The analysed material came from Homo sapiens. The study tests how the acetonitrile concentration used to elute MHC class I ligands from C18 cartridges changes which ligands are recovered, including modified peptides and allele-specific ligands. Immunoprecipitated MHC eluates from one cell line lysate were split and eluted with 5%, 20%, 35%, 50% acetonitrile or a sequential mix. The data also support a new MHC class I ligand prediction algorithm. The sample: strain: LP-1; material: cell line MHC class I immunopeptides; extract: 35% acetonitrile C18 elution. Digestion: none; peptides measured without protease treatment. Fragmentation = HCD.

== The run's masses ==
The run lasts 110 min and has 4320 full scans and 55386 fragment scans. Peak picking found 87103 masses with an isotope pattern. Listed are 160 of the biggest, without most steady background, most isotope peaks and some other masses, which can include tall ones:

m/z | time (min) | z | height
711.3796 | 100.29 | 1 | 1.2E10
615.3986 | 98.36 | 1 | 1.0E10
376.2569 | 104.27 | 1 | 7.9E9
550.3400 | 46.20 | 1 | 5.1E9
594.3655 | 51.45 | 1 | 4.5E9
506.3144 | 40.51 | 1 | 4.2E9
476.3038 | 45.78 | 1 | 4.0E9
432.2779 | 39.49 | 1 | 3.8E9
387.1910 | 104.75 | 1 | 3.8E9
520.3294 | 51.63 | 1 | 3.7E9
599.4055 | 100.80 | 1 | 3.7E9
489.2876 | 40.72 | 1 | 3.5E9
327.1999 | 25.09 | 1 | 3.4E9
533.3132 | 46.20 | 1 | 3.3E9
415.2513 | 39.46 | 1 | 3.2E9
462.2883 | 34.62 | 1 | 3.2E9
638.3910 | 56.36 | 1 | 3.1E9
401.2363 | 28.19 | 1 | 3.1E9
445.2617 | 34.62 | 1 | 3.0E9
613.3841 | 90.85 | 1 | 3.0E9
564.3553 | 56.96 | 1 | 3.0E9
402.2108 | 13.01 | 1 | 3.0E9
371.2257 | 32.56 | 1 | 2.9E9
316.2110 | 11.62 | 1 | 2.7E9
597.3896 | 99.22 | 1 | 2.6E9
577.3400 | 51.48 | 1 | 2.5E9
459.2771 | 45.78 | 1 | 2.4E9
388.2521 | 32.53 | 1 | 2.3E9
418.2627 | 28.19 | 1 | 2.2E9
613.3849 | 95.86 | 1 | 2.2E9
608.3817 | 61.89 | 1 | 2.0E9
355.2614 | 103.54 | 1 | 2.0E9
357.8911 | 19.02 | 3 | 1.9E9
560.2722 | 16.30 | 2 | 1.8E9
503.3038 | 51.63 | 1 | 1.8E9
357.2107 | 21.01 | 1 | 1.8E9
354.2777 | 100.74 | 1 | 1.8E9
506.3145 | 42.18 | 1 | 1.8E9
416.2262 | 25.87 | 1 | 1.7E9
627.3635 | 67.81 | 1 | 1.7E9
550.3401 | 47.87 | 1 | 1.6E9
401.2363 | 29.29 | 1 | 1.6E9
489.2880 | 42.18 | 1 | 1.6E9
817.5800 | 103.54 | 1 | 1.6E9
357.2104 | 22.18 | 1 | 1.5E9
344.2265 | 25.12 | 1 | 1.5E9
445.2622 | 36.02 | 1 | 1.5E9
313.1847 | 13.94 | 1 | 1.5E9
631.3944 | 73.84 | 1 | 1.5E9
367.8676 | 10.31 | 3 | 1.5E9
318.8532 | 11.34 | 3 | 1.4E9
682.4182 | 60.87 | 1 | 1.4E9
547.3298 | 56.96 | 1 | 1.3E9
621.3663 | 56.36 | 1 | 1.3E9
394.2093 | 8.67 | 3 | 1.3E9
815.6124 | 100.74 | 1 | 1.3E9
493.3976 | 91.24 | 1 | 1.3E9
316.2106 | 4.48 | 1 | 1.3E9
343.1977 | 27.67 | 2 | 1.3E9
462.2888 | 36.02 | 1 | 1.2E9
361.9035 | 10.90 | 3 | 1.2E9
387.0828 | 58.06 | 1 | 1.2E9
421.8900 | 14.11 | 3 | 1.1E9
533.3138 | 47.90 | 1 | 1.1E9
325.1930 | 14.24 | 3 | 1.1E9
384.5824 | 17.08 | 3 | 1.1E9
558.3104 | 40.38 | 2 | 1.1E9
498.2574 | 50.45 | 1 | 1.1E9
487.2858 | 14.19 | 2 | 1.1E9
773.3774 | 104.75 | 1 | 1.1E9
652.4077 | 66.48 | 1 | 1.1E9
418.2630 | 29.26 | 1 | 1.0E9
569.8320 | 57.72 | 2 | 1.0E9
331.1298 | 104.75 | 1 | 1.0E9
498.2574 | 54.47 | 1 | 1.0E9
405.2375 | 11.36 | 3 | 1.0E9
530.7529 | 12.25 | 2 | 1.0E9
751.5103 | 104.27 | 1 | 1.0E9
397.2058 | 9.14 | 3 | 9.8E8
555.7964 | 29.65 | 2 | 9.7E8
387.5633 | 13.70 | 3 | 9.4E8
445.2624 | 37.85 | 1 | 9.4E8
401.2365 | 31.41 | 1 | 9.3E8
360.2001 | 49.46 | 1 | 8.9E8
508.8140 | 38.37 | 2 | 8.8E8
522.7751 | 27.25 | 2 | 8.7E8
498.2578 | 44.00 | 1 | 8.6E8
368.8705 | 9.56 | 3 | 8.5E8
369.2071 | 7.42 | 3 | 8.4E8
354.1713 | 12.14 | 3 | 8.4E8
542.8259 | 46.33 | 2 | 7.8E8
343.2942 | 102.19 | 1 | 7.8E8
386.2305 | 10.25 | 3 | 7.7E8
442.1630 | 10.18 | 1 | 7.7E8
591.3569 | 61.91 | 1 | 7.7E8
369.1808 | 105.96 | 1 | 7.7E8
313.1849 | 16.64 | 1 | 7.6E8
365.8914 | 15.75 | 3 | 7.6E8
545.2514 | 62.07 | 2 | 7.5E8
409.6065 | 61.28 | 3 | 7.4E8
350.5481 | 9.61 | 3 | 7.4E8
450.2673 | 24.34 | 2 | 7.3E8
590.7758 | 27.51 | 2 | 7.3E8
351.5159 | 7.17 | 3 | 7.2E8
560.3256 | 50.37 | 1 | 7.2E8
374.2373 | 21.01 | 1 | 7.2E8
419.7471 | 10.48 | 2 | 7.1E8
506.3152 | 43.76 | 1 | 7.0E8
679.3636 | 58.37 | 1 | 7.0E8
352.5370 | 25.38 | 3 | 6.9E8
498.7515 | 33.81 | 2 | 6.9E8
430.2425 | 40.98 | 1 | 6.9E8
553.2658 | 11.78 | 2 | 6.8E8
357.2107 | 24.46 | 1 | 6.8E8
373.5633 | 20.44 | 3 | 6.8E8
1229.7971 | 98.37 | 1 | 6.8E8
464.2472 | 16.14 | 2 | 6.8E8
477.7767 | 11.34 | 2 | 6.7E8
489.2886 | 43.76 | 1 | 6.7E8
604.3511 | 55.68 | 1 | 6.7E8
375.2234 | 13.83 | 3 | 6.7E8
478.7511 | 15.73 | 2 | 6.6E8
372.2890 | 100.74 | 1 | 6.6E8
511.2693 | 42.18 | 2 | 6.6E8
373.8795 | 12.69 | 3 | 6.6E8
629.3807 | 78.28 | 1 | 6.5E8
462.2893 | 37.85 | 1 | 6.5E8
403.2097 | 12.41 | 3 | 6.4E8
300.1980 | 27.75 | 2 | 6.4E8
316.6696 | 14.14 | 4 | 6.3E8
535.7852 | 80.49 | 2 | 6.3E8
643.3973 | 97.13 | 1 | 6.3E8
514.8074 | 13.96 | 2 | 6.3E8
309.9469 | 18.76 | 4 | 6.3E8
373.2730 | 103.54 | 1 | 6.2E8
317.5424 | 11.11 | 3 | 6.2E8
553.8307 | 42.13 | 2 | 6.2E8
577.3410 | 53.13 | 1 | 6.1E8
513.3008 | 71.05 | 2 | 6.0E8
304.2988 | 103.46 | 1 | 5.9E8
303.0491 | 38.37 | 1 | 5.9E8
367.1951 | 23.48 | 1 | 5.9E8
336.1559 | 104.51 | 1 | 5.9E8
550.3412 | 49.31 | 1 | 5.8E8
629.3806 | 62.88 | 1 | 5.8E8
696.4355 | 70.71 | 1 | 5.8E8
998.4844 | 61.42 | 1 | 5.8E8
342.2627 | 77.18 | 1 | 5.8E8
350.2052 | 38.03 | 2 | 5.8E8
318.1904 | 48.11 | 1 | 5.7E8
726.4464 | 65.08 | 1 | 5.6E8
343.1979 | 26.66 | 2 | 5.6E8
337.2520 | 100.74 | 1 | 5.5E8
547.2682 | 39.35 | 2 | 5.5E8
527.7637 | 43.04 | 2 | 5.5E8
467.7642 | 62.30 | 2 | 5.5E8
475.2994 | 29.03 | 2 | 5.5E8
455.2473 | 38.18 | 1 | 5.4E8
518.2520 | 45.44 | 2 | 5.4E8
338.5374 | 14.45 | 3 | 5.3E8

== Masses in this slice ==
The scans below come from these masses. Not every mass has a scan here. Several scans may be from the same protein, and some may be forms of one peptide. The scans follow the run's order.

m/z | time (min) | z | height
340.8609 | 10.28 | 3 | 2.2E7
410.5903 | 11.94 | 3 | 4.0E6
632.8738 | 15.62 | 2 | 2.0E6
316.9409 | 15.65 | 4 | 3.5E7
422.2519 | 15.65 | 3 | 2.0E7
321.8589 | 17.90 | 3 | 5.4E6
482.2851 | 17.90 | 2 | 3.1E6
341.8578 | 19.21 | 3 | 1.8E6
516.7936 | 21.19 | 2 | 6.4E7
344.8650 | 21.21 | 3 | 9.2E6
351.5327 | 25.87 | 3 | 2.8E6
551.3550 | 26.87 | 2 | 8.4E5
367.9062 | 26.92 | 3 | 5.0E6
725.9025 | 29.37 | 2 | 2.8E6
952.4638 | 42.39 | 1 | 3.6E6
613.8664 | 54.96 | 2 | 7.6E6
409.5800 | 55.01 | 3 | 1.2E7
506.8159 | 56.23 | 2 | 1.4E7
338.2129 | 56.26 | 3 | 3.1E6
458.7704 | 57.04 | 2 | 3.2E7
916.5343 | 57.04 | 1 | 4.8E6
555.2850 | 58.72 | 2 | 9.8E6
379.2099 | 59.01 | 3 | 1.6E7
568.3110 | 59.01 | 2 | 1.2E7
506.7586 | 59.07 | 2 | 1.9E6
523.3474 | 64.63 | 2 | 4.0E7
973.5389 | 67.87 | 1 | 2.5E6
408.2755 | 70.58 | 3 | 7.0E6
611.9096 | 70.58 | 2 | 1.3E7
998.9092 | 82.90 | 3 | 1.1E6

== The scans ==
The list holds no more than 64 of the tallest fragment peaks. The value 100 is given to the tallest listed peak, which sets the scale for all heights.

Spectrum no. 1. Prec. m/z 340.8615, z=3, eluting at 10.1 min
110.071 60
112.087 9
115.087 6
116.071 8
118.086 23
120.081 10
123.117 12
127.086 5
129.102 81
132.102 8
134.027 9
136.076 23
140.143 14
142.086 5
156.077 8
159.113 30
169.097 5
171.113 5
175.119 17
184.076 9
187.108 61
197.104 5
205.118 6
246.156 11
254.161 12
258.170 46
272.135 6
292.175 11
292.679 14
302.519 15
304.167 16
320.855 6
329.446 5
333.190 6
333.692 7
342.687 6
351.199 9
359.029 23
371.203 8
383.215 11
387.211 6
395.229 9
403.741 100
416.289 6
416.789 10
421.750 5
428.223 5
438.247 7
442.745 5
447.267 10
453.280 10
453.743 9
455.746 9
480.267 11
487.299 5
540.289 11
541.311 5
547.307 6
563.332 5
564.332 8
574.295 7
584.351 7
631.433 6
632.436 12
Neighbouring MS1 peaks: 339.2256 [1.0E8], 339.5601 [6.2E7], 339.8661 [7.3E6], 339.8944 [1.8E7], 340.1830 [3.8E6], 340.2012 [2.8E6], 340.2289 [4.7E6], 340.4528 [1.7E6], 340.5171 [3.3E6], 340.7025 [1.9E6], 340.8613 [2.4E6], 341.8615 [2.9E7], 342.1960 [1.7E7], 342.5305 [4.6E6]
Leading candidate: DVGRLPHAR (very high)
Protein: Whirlin (WHRN, Q9P202)
Marked peaks: 110.071 [imm. H], 112.087 [imm. R-NH3], 175.119 [y1], 187.108 [a2], 246.156 [y2], 302.519 [y8+++], 383.215 [y3], 395.229 [y7-NH3++], 403.741 [y7++], 428.223 [b4], 453.280 [y8++], 480.267 [y4], 541.311 [b5]

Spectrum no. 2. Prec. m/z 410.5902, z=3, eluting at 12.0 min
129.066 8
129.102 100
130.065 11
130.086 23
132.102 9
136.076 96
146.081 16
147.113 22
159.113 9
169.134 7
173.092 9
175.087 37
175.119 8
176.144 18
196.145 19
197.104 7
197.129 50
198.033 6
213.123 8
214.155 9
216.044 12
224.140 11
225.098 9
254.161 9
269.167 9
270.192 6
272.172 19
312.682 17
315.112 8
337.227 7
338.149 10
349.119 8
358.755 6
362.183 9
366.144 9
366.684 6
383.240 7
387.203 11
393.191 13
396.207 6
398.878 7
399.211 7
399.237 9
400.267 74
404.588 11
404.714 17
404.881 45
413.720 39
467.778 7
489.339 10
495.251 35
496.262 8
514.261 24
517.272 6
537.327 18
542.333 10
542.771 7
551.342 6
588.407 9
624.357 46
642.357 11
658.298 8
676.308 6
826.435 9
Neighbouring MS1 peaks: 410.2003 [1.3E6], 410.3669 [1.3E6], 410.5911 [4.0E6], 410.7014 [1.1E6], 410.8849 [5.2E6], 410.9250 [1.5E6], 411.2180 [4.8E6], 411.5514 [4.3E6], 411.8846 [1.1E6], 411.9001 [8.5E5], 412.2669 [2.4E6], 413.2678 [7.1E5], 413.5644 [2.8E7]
Leading candidate: RLEDKVKTLK (very high)
Protein: Transcription factor JunB (JUNB, P17275)
Marked peaks: 129.102 [y1-H2O], 130.086 [y1-NH3], 147.113 [y1], 270.192 [b2], 358.755 [y6++], 399.237 [b3], 404.588 [parent-H2O+++], 489.339 [y4], 514.261 [b4], 537.327 [y9++], 542.333 [b9++], 588.407 [y5], 642.357 [b5]

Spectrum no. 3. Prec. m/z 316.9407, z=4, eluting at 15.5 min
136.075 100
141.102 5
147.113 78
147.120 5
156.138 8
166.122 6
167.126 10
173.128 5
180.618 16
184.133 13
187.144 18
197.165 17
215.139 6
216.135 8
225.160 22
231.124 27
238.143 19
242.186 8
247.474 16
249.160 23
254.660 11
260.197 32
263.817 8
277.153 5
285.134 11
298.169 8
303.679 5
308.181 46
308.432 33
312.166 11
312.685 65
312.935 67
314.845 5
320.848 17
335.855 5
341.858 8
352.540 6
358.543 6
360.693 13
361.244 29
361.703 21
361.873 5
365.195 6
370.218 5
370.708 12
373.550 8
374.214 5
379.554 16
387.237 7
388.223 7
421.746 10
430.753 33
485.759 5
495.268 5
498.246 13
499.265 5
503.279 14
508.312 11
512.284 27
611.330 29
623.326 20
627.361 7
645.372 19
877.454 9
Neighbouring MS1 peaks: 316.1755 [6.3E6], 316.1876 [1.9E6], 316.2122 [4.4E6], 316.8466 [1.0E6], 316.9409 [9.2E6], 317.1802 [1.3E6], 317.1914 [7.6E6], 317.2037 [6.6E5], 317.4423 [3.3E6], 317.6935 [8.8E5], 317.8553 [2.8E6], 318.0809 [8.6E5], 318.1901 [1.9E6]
Leading candidate: KLYSKHFTLK (very high)
Protein: Glutamate receptor ionotropic, NMDA 2A (GRIN2A, Q12879)
Marked peaks: 136.075 [imm. Y], 147.113 [y1], 187.144 [int TL-CO], 215.139 [int TL], 216.135 [int SK], 225.160 [b2-NH3], 242.186 [b2], 249.160 [int LY-CO], 254.660 [y4++], 260.197 [y2], 277.153 [int LY], 285.134 [int HF], 312.685 [parent-NH3++++], 312.935 [parent-NH3++++ 13C], 335.855 [b8+++], 341.858 [y8+++], 361.244 [y3], 370.218 [b6-H2O++], 370.708 [b6-NH3++], 373.550 [b9+++], 379.554 [y9+++], 387.237 [y6++], 388.223 [b3-NH3], 421.746 [y7-H2O++], 430.753 [y7++], 499.265 [int HFTL], 503.279 [b8++], 508.312 [y4], 512.284 [y8++], 627.361 [y5-H2O], 645.372 [y5]

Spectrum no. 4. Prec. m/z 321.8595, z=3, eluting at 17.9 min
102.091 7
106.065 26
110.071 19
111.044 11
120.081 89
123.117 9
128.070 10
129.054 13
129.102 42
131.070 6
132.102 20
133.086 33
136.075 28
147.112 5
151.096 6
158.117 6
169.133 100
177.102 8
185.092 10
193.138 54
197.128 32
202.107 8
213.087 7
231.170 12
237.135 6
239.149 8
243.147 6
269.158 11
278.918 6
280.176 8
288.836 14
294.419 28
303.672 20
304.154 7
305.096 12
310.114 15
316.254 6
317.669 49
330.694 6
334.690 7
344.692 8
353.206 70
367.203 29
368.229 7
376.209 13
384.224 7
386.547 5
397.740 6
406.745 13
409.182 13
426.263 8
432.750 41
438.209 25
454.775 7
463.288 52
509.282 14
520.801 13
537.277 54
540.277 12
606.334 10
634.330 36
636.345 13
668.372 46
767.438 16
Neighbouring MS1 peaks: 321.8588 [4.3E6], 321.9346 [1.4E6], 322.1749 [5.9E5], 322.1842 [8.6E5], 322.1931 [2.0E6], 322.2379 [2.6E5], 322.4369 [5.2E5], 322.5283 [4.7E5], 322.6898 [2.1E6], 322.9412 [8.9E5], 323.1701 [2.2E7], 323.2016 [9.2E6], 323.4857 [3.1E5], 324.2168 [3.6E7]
Leading candidate: VPVKGDHVI (very high)
Protein: Exosome complex component RRP40 (EXOSC3, Q9NQT5)
Marked peaks: 110.071 [imm. H], 132.102 [y1], 169.133 [a2], 197.128 [b2], 231.170 [y2], 288.836 [y8+++], 310.114 [int GDH], 334.690 [y6++], 367.203 [b7++], 368.229 [y3], 384.224 [y7++], 409.182 [int GDHV], 432.750 [y8++], 438.209 [int KGDH], 540.277 [y5], 634.330 [int PVKGDH], 668.372 [y6], 767.438 [y7]

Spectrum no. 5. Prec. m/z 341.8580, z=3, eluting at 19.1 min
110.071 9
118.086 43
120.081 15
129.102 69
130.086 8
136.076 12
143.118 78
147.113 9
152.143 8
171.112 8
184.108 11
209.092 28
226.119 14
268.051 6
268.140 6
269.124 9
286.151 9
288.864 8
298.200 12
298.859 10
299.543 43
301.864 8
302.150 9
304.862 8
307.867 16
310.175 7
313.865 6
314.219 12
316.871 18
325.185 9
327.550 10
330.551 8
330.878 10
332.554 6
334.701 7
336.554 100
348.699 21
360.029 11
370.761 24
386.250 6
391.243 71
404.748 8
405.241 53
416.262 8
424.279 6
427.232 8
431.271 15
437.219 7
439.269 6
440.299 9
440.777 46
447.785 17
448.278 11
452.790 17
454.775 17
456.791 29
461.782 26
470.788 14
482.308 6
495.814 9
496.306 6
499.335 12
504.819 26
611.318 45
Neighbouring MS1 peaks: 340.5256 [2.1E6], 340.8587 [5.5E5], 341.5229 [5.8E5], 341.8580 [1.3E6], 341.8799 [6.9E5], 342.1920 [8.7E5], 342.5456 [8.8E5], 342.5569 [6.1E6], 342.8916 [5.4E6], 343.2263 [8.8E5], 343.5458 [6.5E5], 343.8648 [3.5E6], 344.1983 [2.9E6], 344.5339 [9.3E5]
Leading candidate: GINKPGFYK (high)
Protein: Whirlin (WHRN, Q9P202)
Marked peaks: 120.081 [imm. F], 129.102 [y1-H2O], 130.086 [y1-NH3], 136.076 [imm. Y], 143.118 [a2], 147.113 [y1], 171.112 [b2], 310.175 [y2], 348.699 [b7-H2O++], 427.232 [y7++], 611.318 [y5]

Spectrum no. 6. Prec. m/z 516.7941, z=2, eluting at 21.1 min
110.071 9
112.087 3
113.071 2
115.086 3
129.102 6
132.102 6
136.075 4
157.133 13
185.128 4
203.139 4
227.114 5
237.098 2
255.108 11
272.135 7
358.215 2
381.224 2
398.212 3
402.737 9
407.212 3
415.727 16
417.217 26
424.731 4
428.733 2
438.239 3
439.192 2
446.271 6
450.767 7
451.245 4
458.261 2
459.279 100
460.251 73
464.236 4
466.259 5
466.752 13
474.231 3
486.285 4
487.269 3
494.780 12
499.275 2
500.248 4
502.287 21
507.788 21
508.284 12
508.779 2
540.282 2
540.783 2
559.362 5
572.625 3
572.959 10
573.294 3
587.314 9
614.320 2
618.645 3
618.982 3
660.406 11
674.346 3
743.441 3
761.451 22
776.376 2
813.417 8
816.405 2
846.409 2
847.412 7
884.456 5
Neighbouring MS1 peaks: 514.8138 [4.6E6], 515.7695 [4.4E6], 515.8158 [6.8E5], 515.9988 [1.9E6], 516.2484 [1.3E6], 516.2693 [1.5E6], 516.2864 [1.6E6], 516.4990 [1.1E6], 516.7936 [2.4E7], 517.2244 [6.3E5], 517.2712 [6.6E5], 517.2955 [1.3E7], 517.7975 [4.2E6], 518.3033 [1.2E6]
Leading candidate: DRTTISRAL (very high)
Protein: Golgin subfamily A member 2 (GOLGA2, Q08379)
Marked peaks: 112.087 [imm. R-NH3], 132.102 [y1], 185.128 [y2-H2O], 203.139 [y2], 255.108 [b2-NH3], 272.135 [b2], 407.212 [b7-NH3++], 415.727 [b7++], 446.271 [y4], 450.767 [y8-NH3++], 451.245 [b8++], 459.279 [y8++], 474.231 [b4], 507.788 [parent-H2O++], 508.284 [parent-NH3++], 587.314 [b5], 660.406 [y6], 674.346 [b6], 743.441 [y7-H2O], 761.451 [y7], 813.417 [b7-NH3], 884.456 [b8-NH3]

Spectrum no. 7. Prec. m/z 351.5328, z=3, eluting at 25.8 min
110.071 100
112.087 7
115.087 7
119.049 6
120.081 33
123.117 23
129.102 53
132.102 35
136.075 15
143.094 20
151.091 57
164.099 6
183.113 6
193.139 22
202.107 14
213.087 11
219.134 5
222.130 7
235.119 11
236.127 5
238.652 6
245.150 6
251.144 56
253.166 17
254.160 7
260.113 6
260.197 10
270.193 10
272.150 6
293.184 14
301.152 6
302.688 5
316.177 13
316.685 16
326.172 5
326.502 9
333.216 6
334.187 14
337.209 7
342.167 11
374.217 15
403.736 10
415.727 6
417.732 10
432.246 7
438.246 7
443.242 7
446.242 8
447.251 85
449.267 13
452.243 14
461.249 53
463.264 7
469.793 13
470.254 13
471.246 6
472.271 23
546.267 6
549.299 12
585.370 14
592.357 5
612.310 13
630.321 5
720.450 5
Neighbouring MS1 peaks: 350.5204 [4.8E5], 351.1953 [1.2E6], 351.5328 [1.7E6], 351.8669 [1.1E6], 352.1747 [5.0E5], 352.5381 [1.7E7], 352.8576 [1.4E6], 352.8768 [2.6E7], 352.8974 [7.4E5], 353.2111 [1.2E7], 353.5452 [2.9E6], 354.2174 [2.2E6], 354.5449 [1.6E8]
Leading candidate: LRFSSRSSL (very high)
Protein: Flt3-interacting zinc finger protein 1 (FIZ1, Q96SL8)
Marked peaks: 112.087 [imm. R-NH3], 120.081 [imm. F], 132.102 [y1], 219.134 [y2], 253.166 [b2-NH3], 270.193 [b2], 374.217 [b6++], 417.732 [b7++], 452.243 [b8-H2O++], 461.249 [b8++], 470.254 [y8++], 549.299 [y5]

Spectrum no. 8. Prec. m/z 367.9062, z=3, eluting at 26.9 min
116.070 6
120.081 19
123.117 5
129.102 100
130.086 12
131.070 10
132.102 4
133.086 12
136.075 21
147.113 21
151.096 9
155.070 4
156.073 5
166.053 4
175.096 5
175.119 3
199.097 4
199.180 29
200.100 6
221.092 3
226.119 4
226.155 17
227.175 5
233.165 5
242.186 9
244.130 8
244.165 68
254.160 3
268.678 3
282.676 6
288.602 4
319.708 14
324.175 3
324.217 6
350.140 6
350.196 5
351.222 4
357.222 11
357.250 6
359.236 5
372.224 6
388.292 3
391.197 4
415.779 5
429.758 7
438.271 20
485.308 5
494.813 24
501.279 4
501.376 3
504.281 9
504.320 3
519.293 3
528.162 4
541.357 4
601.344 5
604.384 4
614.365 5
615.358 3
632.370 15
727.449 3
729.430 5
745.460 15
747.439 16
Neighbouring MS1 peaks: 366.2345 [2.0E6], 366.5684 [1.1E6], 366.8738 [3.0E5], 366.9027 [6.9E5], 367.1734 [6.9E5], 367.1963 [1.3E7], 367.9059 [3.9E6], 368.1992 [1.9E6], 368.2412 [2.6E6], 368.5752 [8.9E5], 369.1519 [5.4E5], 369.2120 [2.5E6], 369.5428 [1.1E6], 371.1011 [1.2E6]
Leading candidate: LLKDKFIPK (very high)
Protein: Interferon-inducible protein AIM2 (AIM2, O14862)
Marked peaks: 120.081 [imm. F], 129.102 [y1-H2O], 130.086 [y1-NH3], 147.113 [y1], 199.180 [a2], 226.155 [y2-H2O], 227.175 [b2], 244.165 [y2], 357.250 [y3], 372.224 [int KDK], 391.197 [int DKF], 429.758 [y7-NH3++], 438.271 [y7++], 485.308 [int LKDK], 494.813 [y8++], 504.281 [int DKFI], 504.320 [y4], 519.293 [int KDKF], 727.449 [b6-H2O], 729.430 [y6-H2O], 745.460 [b6], 747.439 [y6]

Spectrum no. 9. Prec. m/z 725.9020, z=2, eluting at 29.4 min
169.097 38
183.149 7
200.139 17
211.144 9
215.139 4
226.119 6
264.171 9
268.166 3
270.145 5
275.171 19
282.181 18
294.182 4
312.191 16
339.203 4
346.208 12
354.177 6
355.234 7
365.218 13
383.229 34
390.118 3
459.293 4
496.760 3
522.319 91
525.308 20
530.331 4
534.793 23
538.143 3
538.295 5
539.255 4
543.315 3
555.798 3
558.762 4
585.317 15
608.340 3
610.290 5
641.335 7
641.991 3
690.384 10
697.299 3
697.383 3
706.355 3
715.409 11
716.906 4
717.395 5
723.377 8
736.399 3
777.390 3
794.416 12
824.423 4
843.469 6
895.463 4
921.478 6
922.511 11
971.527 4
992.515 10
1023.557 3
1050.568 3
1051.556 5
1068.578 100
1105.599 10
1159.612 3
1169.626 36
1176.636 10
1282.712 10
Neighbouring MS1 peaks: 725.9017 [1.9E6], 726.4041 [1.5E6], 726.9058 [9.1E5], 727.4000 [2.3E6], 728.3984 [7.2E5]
Leading candidate: APITPQQGQALAKQ (very high)
Protein: Rho-related GTP-binding protein RhoG (RHOG, P84095)
Marked peaks: 169.097 [b2], 183.149 [int PI-CO], 200.139 [int AK], 211.144 [int PI], 215.139 [int IT], 226.119 [int PQ], 264.171 [b3-H2O], 275.171 [y2], 282.181 [b3], 294.182 [int PIT-H2O], 312.191 [int PIT], 346.208 [y3], 354.177 [int PQQ], 355.234 [a4], 365.218 [b4-H2O], 383.229 [b4], 459.293 [y4], 530.331 [y5], 534.793 [y10++], 539.255 [int PQQGQ], 585.317 [y11++], 608.340 [b6], 610.290 [int PQQGQA], 690.384 [y13++], 715.409 [y7], 717.395 [parent-NH3++], 736.399 [b7], 843.469 [y8], 921.478 [b9], 971.527 [y9], 992.515 [b10], 1051.556 [y10-NH3], 1068.578 [y10], 1105.599 [b11], 1159.612 [b12-NH3], 1169.626 [y11], 1176.636 [b12], 1282.712 [y12]

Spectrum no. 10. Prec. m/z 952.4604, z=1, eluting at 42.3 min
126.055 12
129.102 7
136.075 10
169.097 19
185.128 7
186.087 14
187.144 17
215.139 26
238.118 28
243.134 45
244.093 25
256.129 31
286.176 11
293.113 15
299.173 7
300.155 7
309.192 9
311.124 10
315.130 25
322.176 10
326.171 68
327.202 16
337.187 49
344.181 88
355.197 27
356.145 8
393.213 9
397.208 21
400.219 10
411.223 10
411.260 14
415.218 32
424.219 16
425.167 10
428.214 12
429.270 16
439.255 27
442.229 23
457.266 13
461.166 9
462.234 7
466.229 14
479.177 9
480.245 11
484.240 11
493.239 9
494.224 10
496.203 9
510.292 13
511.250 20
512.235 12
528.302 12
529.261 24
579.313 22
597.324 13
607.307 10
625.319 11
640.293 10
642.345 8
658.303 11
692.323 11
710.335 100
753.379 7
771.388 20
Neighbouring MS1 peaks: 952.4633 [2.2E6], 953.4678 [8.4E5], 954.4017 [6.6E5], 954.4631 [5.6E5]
Leading candidate: EIPASVSSY (high)
Protein: Forkhead box protein O4 (FOXO4, P98177)
Marked peaks: 136.075 [imm. Y], 215.139 [a2], 238.118 [int PAS-H2O], 243.134 [b2], 256.129 [int PAS], 355.197 [int PASV], 356.145 [y3], 393.213 [b4-H2O], 411.223 [b4], 442.229 [int PASVS], 480.245 [b5-H2O], 529.261 [int PASVSS], 579.313 [b6-H2O], 597.324 [b6], 692.323 [y7-H2O], 710.335 [y7], 753.379 [b8-H2O], 771.388 [b8]
Likely co-fragmented peptide: IETIANEY, charge 1, m/z 952.46; its peaks: 311.124 [y2], 344.181 [b3], 425.167 [y3], 457.266 [b4], 496.203 [y4], 528.302 [b5], 642.345 [b6]

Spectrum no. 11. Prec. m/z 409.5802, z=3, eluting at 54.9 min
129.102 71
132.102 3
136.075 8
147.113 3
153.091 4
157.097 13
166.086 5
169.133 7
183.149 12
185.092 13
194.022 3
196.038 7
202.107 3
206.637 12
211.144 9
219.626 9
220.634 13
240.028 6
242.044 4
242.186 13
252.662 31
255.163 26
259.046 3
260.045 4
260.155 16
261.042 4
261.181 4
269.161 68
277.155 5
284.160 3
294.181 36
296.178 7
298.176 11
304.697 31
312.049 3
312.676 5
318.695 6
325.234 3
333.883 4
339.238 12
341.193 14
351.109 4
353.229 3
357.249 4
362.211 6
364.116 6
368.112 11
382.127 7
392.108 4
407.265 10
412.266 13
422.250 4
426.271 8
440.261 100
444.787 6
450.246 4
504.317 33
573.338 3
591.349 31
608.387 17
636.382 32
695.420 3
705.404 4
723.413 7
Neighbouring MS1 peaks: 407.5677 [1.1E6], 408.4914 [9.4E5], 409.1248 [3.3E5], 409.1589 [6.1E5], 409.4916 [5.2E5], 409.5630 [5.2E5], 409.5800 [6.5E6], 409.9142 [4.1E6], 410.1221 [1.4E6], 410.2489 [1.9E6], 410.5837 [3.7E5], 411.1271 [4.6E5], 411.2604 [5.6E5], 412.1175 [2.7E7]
Leading candidate: SPRVPVIFVVN (high)
Protein: Acetylcholinesterase collagenic tail peptide (COLQ, Q9Y215)
Marked peaks: 157.097 [a2], 185.092 [b2], 220.634 [b4++], 260.155 [b5-H2O++], 269.161 [b5++], 318.695 [b6++], 341.193 [b3], 353.229 [int PRV], 412.266 [a4], 422.250 [b4-H2O], 440.261 [b4], 591.349 [y5], 608.387 [a6], 636.382 [b6]

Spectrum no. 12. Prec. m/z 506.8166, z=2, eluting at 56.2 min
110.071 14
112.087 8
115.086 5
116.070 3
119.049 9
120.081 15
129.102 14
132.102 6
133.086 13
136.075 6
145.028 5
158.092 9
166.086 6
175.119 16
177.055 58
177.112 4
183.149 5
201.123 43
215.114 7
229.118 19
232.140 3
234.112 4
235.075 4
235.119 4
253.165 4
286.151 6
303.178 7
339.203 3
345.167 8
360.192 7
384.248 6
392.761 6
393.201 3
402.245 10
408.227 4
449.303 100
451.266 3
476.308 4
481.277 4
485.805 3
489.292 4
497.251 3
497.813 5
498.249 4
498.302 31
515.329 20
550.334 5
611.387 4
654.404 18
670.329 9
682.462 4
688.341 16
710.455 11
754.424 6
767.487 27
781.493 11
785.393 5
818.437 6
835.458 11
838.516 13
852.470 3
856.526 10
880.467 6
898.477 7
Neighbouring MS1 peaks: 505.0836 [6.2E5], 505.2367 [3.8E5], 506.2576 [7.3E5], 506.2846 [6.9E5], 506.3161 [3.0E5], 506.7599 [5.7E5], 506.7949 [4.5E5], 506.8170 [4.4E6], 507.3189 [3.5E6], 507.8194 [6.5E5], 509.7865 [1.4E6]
Leading candidate: DILRLVAGR (very high)
Protein: Pre-mRNA-processing factor 6 (PRPF6, O94906)
Marked peaks: 112.087 [imm. R-NH3], 158.092 [y1-NH3], 175.119 [y1], 201.123 [a2], 215.114 [y2-NH3], 229.118 [b2], 232.140 [y2], 286.151 [y3-NH3], 303.178 [y3], 384.248 [y7-NH3++], 392.761 [y7++], 402.245 [y4], 449.303 [y8++], 481.277 [b4-NH3], 497.813 [parent-H2O++], 498.302 [b4], 515.329 [y5], 611.387 [b5], 654.404 [y6-NH3], 682.462 [a6], 710.455 [b6], 767.487 [y7-NH3], 781.493 [b7], 838.516 [b8]

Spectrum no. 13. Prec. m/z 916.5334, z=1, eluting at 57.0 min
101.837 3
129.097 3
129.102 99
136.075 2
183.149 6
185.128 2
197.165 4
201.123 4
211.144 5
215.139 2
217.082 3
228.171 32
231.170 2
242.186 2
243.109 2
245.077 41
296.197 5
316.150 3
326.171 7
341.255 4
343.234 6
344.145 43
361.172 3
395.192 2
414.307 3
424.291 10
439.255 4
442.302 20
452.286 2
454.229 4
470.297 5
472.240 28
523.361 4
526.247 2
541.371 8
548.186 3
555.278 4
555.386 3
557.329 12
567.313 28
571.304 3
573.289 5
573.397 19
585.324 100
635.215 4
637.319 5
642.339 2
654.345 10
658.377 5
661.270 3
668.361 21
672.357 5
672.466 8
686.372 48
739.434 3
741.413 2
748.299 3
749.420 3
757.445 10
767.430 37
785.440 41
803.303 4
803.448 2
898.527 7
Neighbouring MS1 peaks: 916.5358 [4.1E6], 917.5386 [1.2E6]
Leading candidate: DEVKITVI (very high)
Protein: Golgin subfamily A member 2 (GOLGA2, Q08379)
Marked peaks: 201.123 [int TV], 215.139 [int IT], 217.082 [a2], 228.171 [int VK], 231.170 [y2], 242.186 [int KI], 245.077 [b2], 316.150 [a3], 341.255 [int VKI], 343.234 [int KIT], 344.145 [b3], 442.302 [int VKIT], 454.229 [b4-H2O], 470.297 [int EVKI], 472.240 [b4], 555.386 [y5-H2O], 557.329 [a5], 567.313 [b5-H2O], 573.397 [y5], 585.324 [b5], 658.377 [a6], 668.361 [b6-H2O], 672.466 [y6], 686.372 [b6], 757.445 [a7], 767.430 [b7-H2O], 785.440 [b7], 898.527 [parent-H2O]

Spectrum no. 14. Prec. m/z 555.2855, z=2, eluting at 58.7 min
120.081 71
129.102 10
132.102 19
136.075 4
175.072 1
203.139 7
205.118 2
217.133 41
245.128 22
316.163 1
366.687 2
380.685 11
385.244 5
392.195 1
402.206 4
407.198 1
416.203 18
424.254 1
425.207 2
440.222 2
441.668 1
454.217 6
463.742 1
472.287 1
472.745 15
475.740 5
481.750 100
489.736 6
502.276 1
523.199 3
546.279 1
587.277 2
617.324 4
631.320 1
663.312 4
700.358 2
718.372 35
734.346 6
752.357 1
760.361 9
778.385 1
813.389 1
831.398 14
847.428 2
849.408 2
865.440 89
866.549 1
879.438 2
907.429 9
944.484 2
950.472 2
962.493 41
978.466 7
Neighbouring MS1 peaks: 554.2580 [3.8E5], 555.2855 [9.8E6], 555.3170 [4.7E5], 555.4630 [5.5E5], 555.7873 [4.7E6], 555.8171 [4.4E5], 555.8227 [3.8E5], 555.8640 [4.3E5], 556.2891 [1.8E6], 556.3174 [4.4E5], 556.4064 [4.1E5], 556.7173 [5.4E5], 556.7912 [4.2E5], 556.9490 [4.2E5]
Leading candidate: FPFTREEAL (very high)
Protein: E3 ubiquitin-protein ligase UBR4 (UBR4, Q5T4S7)
Marked peaks: 120.081 [imm. F], 132.102 [y1], 203.139 [y2], 217.133 [a2], 245.128 [b2], 392.195 [b3], 454.217 [b7++], 472.745 [y8-H2O++], 481.750 [y8++], 489.736 [b8++], 502.276 [int PFTR], 546.279 [parent-H2O++], 617.324 [y5], 631.320 [int PFTRE], 700.358 [y6-H2O], 718.372 [y6], 760.361 [int PFTREE], 778.385 [b6], 847.428 [y7-H2O], 865.440 [y7], 879.438 [a7], 907.429 [b7], 944.484 [y8-H2O], 950.472 [a8], 962.493 [y8], 978.466 [b8]

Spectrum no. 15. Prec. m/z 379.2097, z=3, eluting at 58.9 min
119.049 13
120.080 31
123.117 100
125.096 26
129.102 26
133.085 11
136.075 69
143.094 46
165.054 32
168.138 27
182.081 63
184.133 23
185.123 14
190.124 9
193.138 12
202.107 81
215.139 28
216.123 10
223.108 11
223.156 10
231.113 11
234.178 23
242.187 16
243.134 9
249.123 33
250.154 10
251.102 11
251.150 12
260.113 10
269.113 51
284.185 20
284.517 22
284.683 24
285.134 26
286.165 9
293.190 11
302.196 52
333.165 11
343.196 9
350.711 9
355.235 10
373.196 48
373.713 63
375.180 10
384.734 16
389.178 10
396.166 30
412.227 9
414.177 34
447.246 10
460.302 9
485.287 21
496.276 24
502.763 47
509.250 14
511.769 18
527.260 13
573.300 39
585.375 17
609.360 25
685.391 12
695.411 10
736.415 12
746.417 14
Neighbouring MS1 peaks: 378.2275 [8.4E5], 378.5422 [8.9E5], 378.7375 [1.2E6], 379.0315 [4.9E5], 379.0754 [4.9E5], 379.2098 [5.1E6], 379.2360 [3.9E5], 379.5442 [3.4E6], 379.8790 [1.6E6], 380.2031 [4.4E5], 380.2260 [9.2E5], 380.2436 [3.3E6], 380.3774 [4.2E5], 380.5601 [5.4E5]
Leading candidate: LEFHIKVSY (very high)
Protein: Kinesin-1 heavy chain (KIF5B, P33176) (or a close relative)
Marked peaks: 120.080 [imm. F], 136.075 [imm. Y], 182.081 [y1], 215.139 [a2], 243.134 [b2], 251.102 [y2-H2O], 269.113 [y2], 373.713 [y6++], 396.166 [int EFH-H2O], 414.177 [int EFH], 447.246 [y7++], 496.276 [y4], 502.763 [y8-H2O++], 509.250 [b4-H2O], 511.769 [y8++], 527.260 [b4], 609.360 [y5], 746.417 [y6]

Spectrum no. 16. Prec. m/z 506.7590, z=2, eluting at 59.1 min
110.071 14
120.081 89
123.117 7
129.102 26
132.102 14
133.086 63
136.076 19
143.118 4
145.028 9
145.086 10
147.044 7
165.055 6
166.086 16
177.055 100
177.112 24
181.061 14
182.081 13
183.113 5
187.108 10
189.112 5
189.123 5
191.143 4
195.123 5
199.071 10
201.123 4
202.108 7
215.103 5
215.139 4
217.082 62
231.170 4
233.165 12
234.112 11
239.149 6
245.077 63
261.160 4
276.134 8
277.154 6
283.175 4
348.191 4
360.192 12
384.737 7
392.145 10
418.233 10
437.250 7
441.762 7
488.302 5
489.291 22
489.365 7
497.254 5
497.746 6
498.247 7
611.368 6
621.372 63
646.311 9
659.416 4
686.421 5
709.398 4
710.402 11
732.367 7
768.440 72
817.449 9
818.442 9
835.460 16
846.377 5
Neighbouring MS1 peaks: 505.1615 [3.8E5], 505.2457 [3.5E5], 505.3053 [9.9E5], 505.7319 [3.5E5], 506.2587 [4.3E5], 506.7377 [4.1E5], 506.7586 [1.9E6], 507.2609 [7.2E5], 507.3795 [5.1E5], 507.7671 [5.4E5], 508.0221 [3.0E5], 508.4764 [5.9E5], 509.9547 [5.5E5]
Leading candidate: DEFLARVY (very high)
Protein: E3 ubiquitin-protein ligase UBR4 (UBR4, Q5T4S7)
Marked peaks: 120.081 [imm. F], 136.076 [imm. Y], 182.081 [y1], 217.082 [a2], 233.165 [int FL-CO], 245.077 [b2], 261.160 [int FL], 392.145 [b3], 437.250 [y3], 498.247 [parent-NH3++], 621.372 [y5], 732.367 [b6], 768.440 [y6]

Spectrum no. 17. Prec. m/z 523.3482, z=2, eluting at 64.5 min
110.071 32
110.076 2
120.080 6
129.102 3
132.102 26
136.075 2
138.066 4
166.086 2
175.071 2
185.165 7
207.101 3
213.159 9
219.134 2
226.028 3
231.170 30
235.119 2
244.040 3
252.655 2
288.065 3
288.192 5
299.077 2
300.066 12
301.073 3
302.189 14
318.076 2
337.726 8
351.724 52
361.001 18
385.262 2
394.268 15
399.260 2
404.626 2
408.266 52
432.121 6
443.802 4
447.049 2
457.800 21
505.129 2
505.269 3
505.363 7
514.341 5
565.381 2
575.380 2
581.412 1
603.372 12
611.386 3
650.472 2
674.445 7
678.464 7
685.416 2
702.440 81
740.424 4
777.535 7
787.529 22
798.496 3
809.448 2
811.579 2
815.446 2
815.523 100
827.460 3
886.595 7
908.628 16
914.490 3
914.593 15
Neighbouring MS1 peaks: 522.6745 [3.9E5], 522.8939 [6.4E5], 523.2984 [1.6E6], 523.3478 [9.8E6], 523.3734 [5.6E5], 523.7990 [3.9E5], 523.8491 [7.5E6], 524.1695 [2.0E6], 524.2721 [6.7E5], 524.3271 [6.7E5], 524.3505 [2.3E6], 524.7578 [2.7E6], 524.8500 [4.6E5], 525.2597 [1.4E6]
Leading candidate: HPRLVVIVL (very high)
Protein: Glutamate receptor ionotropic, NMDA 2A (GRIN2A, Q12879)
Marked peaks: 110.071 [imm. H], 132.102 [y1], 213.159 [y2-H2O], 231.170 [y2], 235.119 [b2], 252.655 [b4++], 302.189 [b5++], 351.724 [b6++], 399.260 [b7-H2O++], 408.266 [b7++], 457.800 [b8++], 514.341 [parent-H2O++], 565.381 [int PRLVV], 575.380 [a5], 603.372 [b5], 674.445 [a6], 678.464 [int PRLVVI], 685.416 [b6-NH3], 702.440 [b6], 787.529 [a7], 798.496 [b7-NH3], 811.579 [y7], 815.523 [b7], 886.595 [a8], 908.628 [y8], 914.593 [b8]

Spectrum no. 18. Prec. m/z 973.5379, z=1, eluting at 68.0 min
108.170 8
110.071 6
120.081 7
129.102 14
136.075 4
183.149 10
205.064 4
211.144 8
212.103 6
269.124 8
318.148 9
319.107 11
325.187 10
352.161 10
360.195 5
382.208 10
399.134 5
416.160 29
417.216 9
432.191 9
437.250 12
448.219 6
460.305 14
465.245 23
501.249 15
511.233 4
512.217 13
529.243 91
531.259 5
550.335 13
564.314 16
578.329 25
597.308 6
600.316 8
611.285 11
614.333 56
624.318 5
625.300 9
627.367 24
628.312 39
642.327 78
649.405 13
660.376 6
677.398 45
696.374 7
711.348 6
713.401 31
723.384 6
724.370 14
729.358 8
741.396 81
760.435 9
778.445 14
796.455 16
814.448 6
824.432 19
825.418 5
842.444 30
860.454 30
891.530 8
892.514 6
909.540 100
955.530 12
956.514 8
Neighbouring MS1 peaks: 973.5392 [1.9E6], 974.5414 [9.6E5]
Leading candidate: LPNGM[+15.9949]IVTL (very high)
Protein: Phosphatidylinositol 4,5-bisphosphate 3-kinase catalytic subunit alpha isoform (PIK3CA, P42336)
Marked peaks: 183.149 [a2], 211.144 [b2], 269.124 [int PNG], 318.148 [int GM[+15.9949]I], 319.107 [int NGM[+15.9949]], 325.187 [b3], 360.195 [int M[+15.9949]IV], 382.208 [b4], 416.160 [int PNGM[+15.9949]], 417.216 [int GM[+15.9949]IV], 432.191 [int NGM[+15.9949]I], 465.245 [b5-CH4SO], 501.249 [a5], 511.233 [b5-H2O], 512.217 [b5-NH3], 529.243 [b5], 578.329 [b6-CH4SO], 614.333 [a6], 624.318 [b6-H2O], 625.300 [b6-NH3], 628.312 [int PNGM[+15.9949]IV], 642.327 [b6], 677.398 [b7-CH4SO], 713.401 [a7], 723.384 [b7-H2O], 724.370 [b7-NH3], 741.396 [b7], 778.445 [b8-CH4SO], 796.455 [y8-CH4SO], 814.448 [a8], 824.432 [b8-H2O], 825.418 [b8-NH3], 842.444 [b8], 860.454 [y8], 909.540 [parent-CH4SO], 955.530 [parent-H2O], 956.514 [parent-NH3]

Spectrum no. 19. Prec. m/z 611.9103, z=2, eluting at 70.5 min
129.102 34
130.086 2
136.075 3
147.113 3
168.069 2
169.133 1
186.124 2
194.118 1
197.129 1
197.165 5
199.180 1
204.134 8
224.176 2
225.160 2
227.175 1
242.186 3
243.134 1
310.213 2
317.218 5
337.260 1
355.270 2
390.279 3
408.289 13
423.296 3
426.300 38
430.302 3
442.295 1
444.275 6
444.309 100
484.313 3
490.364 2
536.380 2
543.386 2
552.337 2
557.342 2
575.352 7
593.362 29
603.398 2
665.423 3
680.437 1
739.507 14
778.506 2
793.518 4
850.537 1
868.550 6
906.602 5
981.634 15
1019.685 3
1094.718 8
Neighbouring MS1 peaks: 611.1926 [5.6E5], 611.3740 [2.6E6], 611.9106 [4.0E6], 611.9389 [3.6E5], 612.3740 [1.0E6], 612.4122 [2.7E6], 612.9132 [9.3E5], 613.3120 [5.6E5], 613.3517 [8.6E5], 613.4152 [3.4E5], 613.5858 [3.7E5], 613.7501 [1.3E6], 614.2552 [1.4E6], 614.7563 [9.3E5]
Leading candidate: KLLEPVLLLGK (very high)
Protein: Small ribosomal subunit protein uS9 (RPS16, P62249)
Marked peaks: 129.102 [y1-H2O], 130.086 [y1-NH3], 147.113 [y1], 186.124 [y2-H2O], 204.134 [y2], 224.176 [b2-H2O], 225.160 [b2-NH3], 242.186 [b2], 310.213 [int PVL], 317.218 [y3], 337.260 [b3-H2O], 355.270 [b3], 423.296 [int PVLL], 430.302 [y4], 484.313 [b4], 536.380 [int PVLLL], 543.386 [y5], 603.398 [parent-NH3++], 680.437 [b6], 739.507 [y7], 793.518 [b7], 850.537 [y8-H2O], 868.550 [y8], 906.602 [b8], 981.634 [y9], 1019.685 [b9], 1094.718 [y10]

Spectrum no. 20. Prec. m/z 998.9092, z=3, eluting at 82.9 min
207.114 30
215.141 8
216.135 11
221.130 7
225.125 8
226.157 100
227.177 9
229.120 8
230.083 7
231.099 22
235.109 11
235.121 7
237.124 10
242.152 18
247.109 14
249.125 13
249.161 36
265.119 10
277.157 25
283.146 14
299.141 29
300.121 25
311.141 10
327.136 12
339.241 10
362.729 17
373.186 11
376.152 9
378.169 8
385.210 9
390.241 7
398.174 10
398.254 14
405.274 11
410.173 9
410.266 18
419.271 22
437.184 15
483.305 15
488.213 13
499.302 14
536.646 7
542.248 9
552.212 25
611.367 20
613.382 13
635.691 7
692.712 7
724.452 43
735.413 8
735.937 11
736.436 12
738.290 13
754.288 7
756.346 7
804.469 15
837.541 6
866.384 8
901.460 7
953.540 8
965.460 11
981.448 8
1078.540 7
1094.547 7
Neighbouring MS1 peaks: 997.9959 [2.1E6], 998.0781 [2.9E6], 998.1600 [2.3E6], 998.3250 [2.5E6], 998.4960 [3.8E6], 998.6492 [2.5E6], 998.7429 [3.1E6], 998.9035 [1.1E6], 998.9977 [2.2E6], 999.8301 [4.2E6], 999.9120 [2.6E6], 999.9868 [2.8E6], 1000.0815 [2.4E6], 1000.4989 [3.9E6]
Leading candidate: no reliable match

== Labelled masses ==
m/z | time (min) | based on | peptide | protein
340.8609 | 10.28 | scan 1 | DVGRLPHAR | WHRN
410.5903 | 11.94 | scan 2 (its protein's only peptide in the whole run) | RLEDKVKTLK | JUNB (rests on one peptide)
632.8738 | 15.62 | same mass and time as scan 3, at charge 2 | KLYSKHFTLK | GRIN2A
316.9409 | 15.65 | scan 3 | KLYSKHFTLK | GRIN2A
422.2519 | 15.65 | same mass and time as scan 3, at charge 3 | KLYSKHFTLK | GRIN2A
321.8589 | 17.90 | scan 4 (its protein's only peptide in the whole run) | VPVKGDHVI | EXOSC3 (rests on one peptide)
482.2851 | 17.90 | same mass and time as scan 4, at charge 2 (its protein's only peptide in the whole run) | VPVKGDHVI | EXOSC3 (rests on one peptide)
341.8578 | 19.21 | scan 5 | GINKPGFYK | WHRN
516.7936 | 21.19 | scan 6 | DRTTISRAL | GOLGA2
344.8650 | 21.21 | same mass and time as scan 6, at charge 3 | DRTTISRAL | GOLGA2
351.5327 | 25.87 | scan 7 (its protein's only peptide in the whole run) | LRFSSRSSL | FIZ1 (rests on one peptide)
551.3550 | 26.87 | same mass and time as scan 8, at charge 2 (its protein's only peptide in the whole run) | LLKDKFIPK | AIM2 (rests on one peptide)
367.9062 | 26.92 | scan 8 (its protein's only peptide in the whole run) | LLKDKFIPK | AIM2 (rests on one peptide)
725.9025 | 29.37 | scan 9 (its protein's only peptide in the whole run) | APITPQQGQALAKQ | RHOG (rests on one peptide)
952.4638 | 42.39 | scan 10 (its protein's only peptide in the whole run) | EIPASVSSY | FOXO4 (rests on one peptide)
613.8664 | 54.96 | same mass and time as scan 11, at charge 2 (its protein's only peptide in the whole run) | SPRVPVIFVVN | COLQ (rests on one peptide)
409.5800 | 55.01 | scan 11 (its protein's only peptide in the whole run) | SPRVPVIFVVN | COLQ (rests on one peptide)
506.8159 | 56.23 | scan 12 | DILRLVAGR | PRPF6
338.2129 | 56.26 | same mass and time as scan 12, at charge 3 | DILRLVAGR | PRPF6
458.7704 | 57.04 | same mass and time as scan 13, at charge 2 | DEVKITVI | GOLGA2
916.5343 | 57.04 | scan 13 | DEVKITVI | GOLGA2
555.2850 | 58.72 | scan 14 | FPFTREEAL | UBR4
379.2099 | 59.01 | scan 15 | LEFHIKVSY | KIF5B (or a close relative)
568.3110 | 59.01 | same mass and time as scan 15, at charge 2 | LEFHIKVSY | KIF5B (or a close relative)
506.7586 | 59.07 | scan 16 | DEFLARVY | UBR4
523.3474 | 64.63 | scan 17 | HPRLVVIVL | GRIN2A
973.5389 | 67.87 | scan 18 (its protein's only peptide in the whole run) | LPNGM[+15.9949]IVTL | PIK3CA (rests on one peptide)
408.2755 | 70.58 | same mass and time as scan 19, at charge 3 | KLLEPVLLLGK | RPS16
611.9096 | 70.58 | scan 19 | KLLEPVLLLGK | RPS16
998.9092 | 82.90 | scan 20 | unlabelled | -

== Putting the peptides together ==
- Scans 1 and 5: 2 peptides of Whirlin (WHRN, Q9P202). These scans cover residues 358-366 and 398-406 of its 907 residues.
- Scans 3 and 17: 2 peptides of Glutamate receptor ionotropic, NMDA 2A (GRIN2A, Q12879). These scans cover residues 358-366 and 1185-1194 of its 1464 residues.
- Scans 6 and 13: 2 peptides of Golgin subfamily A member 2 (GOLGA2, Q08379). These scans cover residues 531-539 and 995-1002 of its 1002 residues.
- Scans 14 and 16: 2 peptides of E3 ubiquitin-protein ligase UBR4 (UBR4, Q5T4S7). These scans cover residues 1344-1351 and 2387-2395 of its 5183 residues.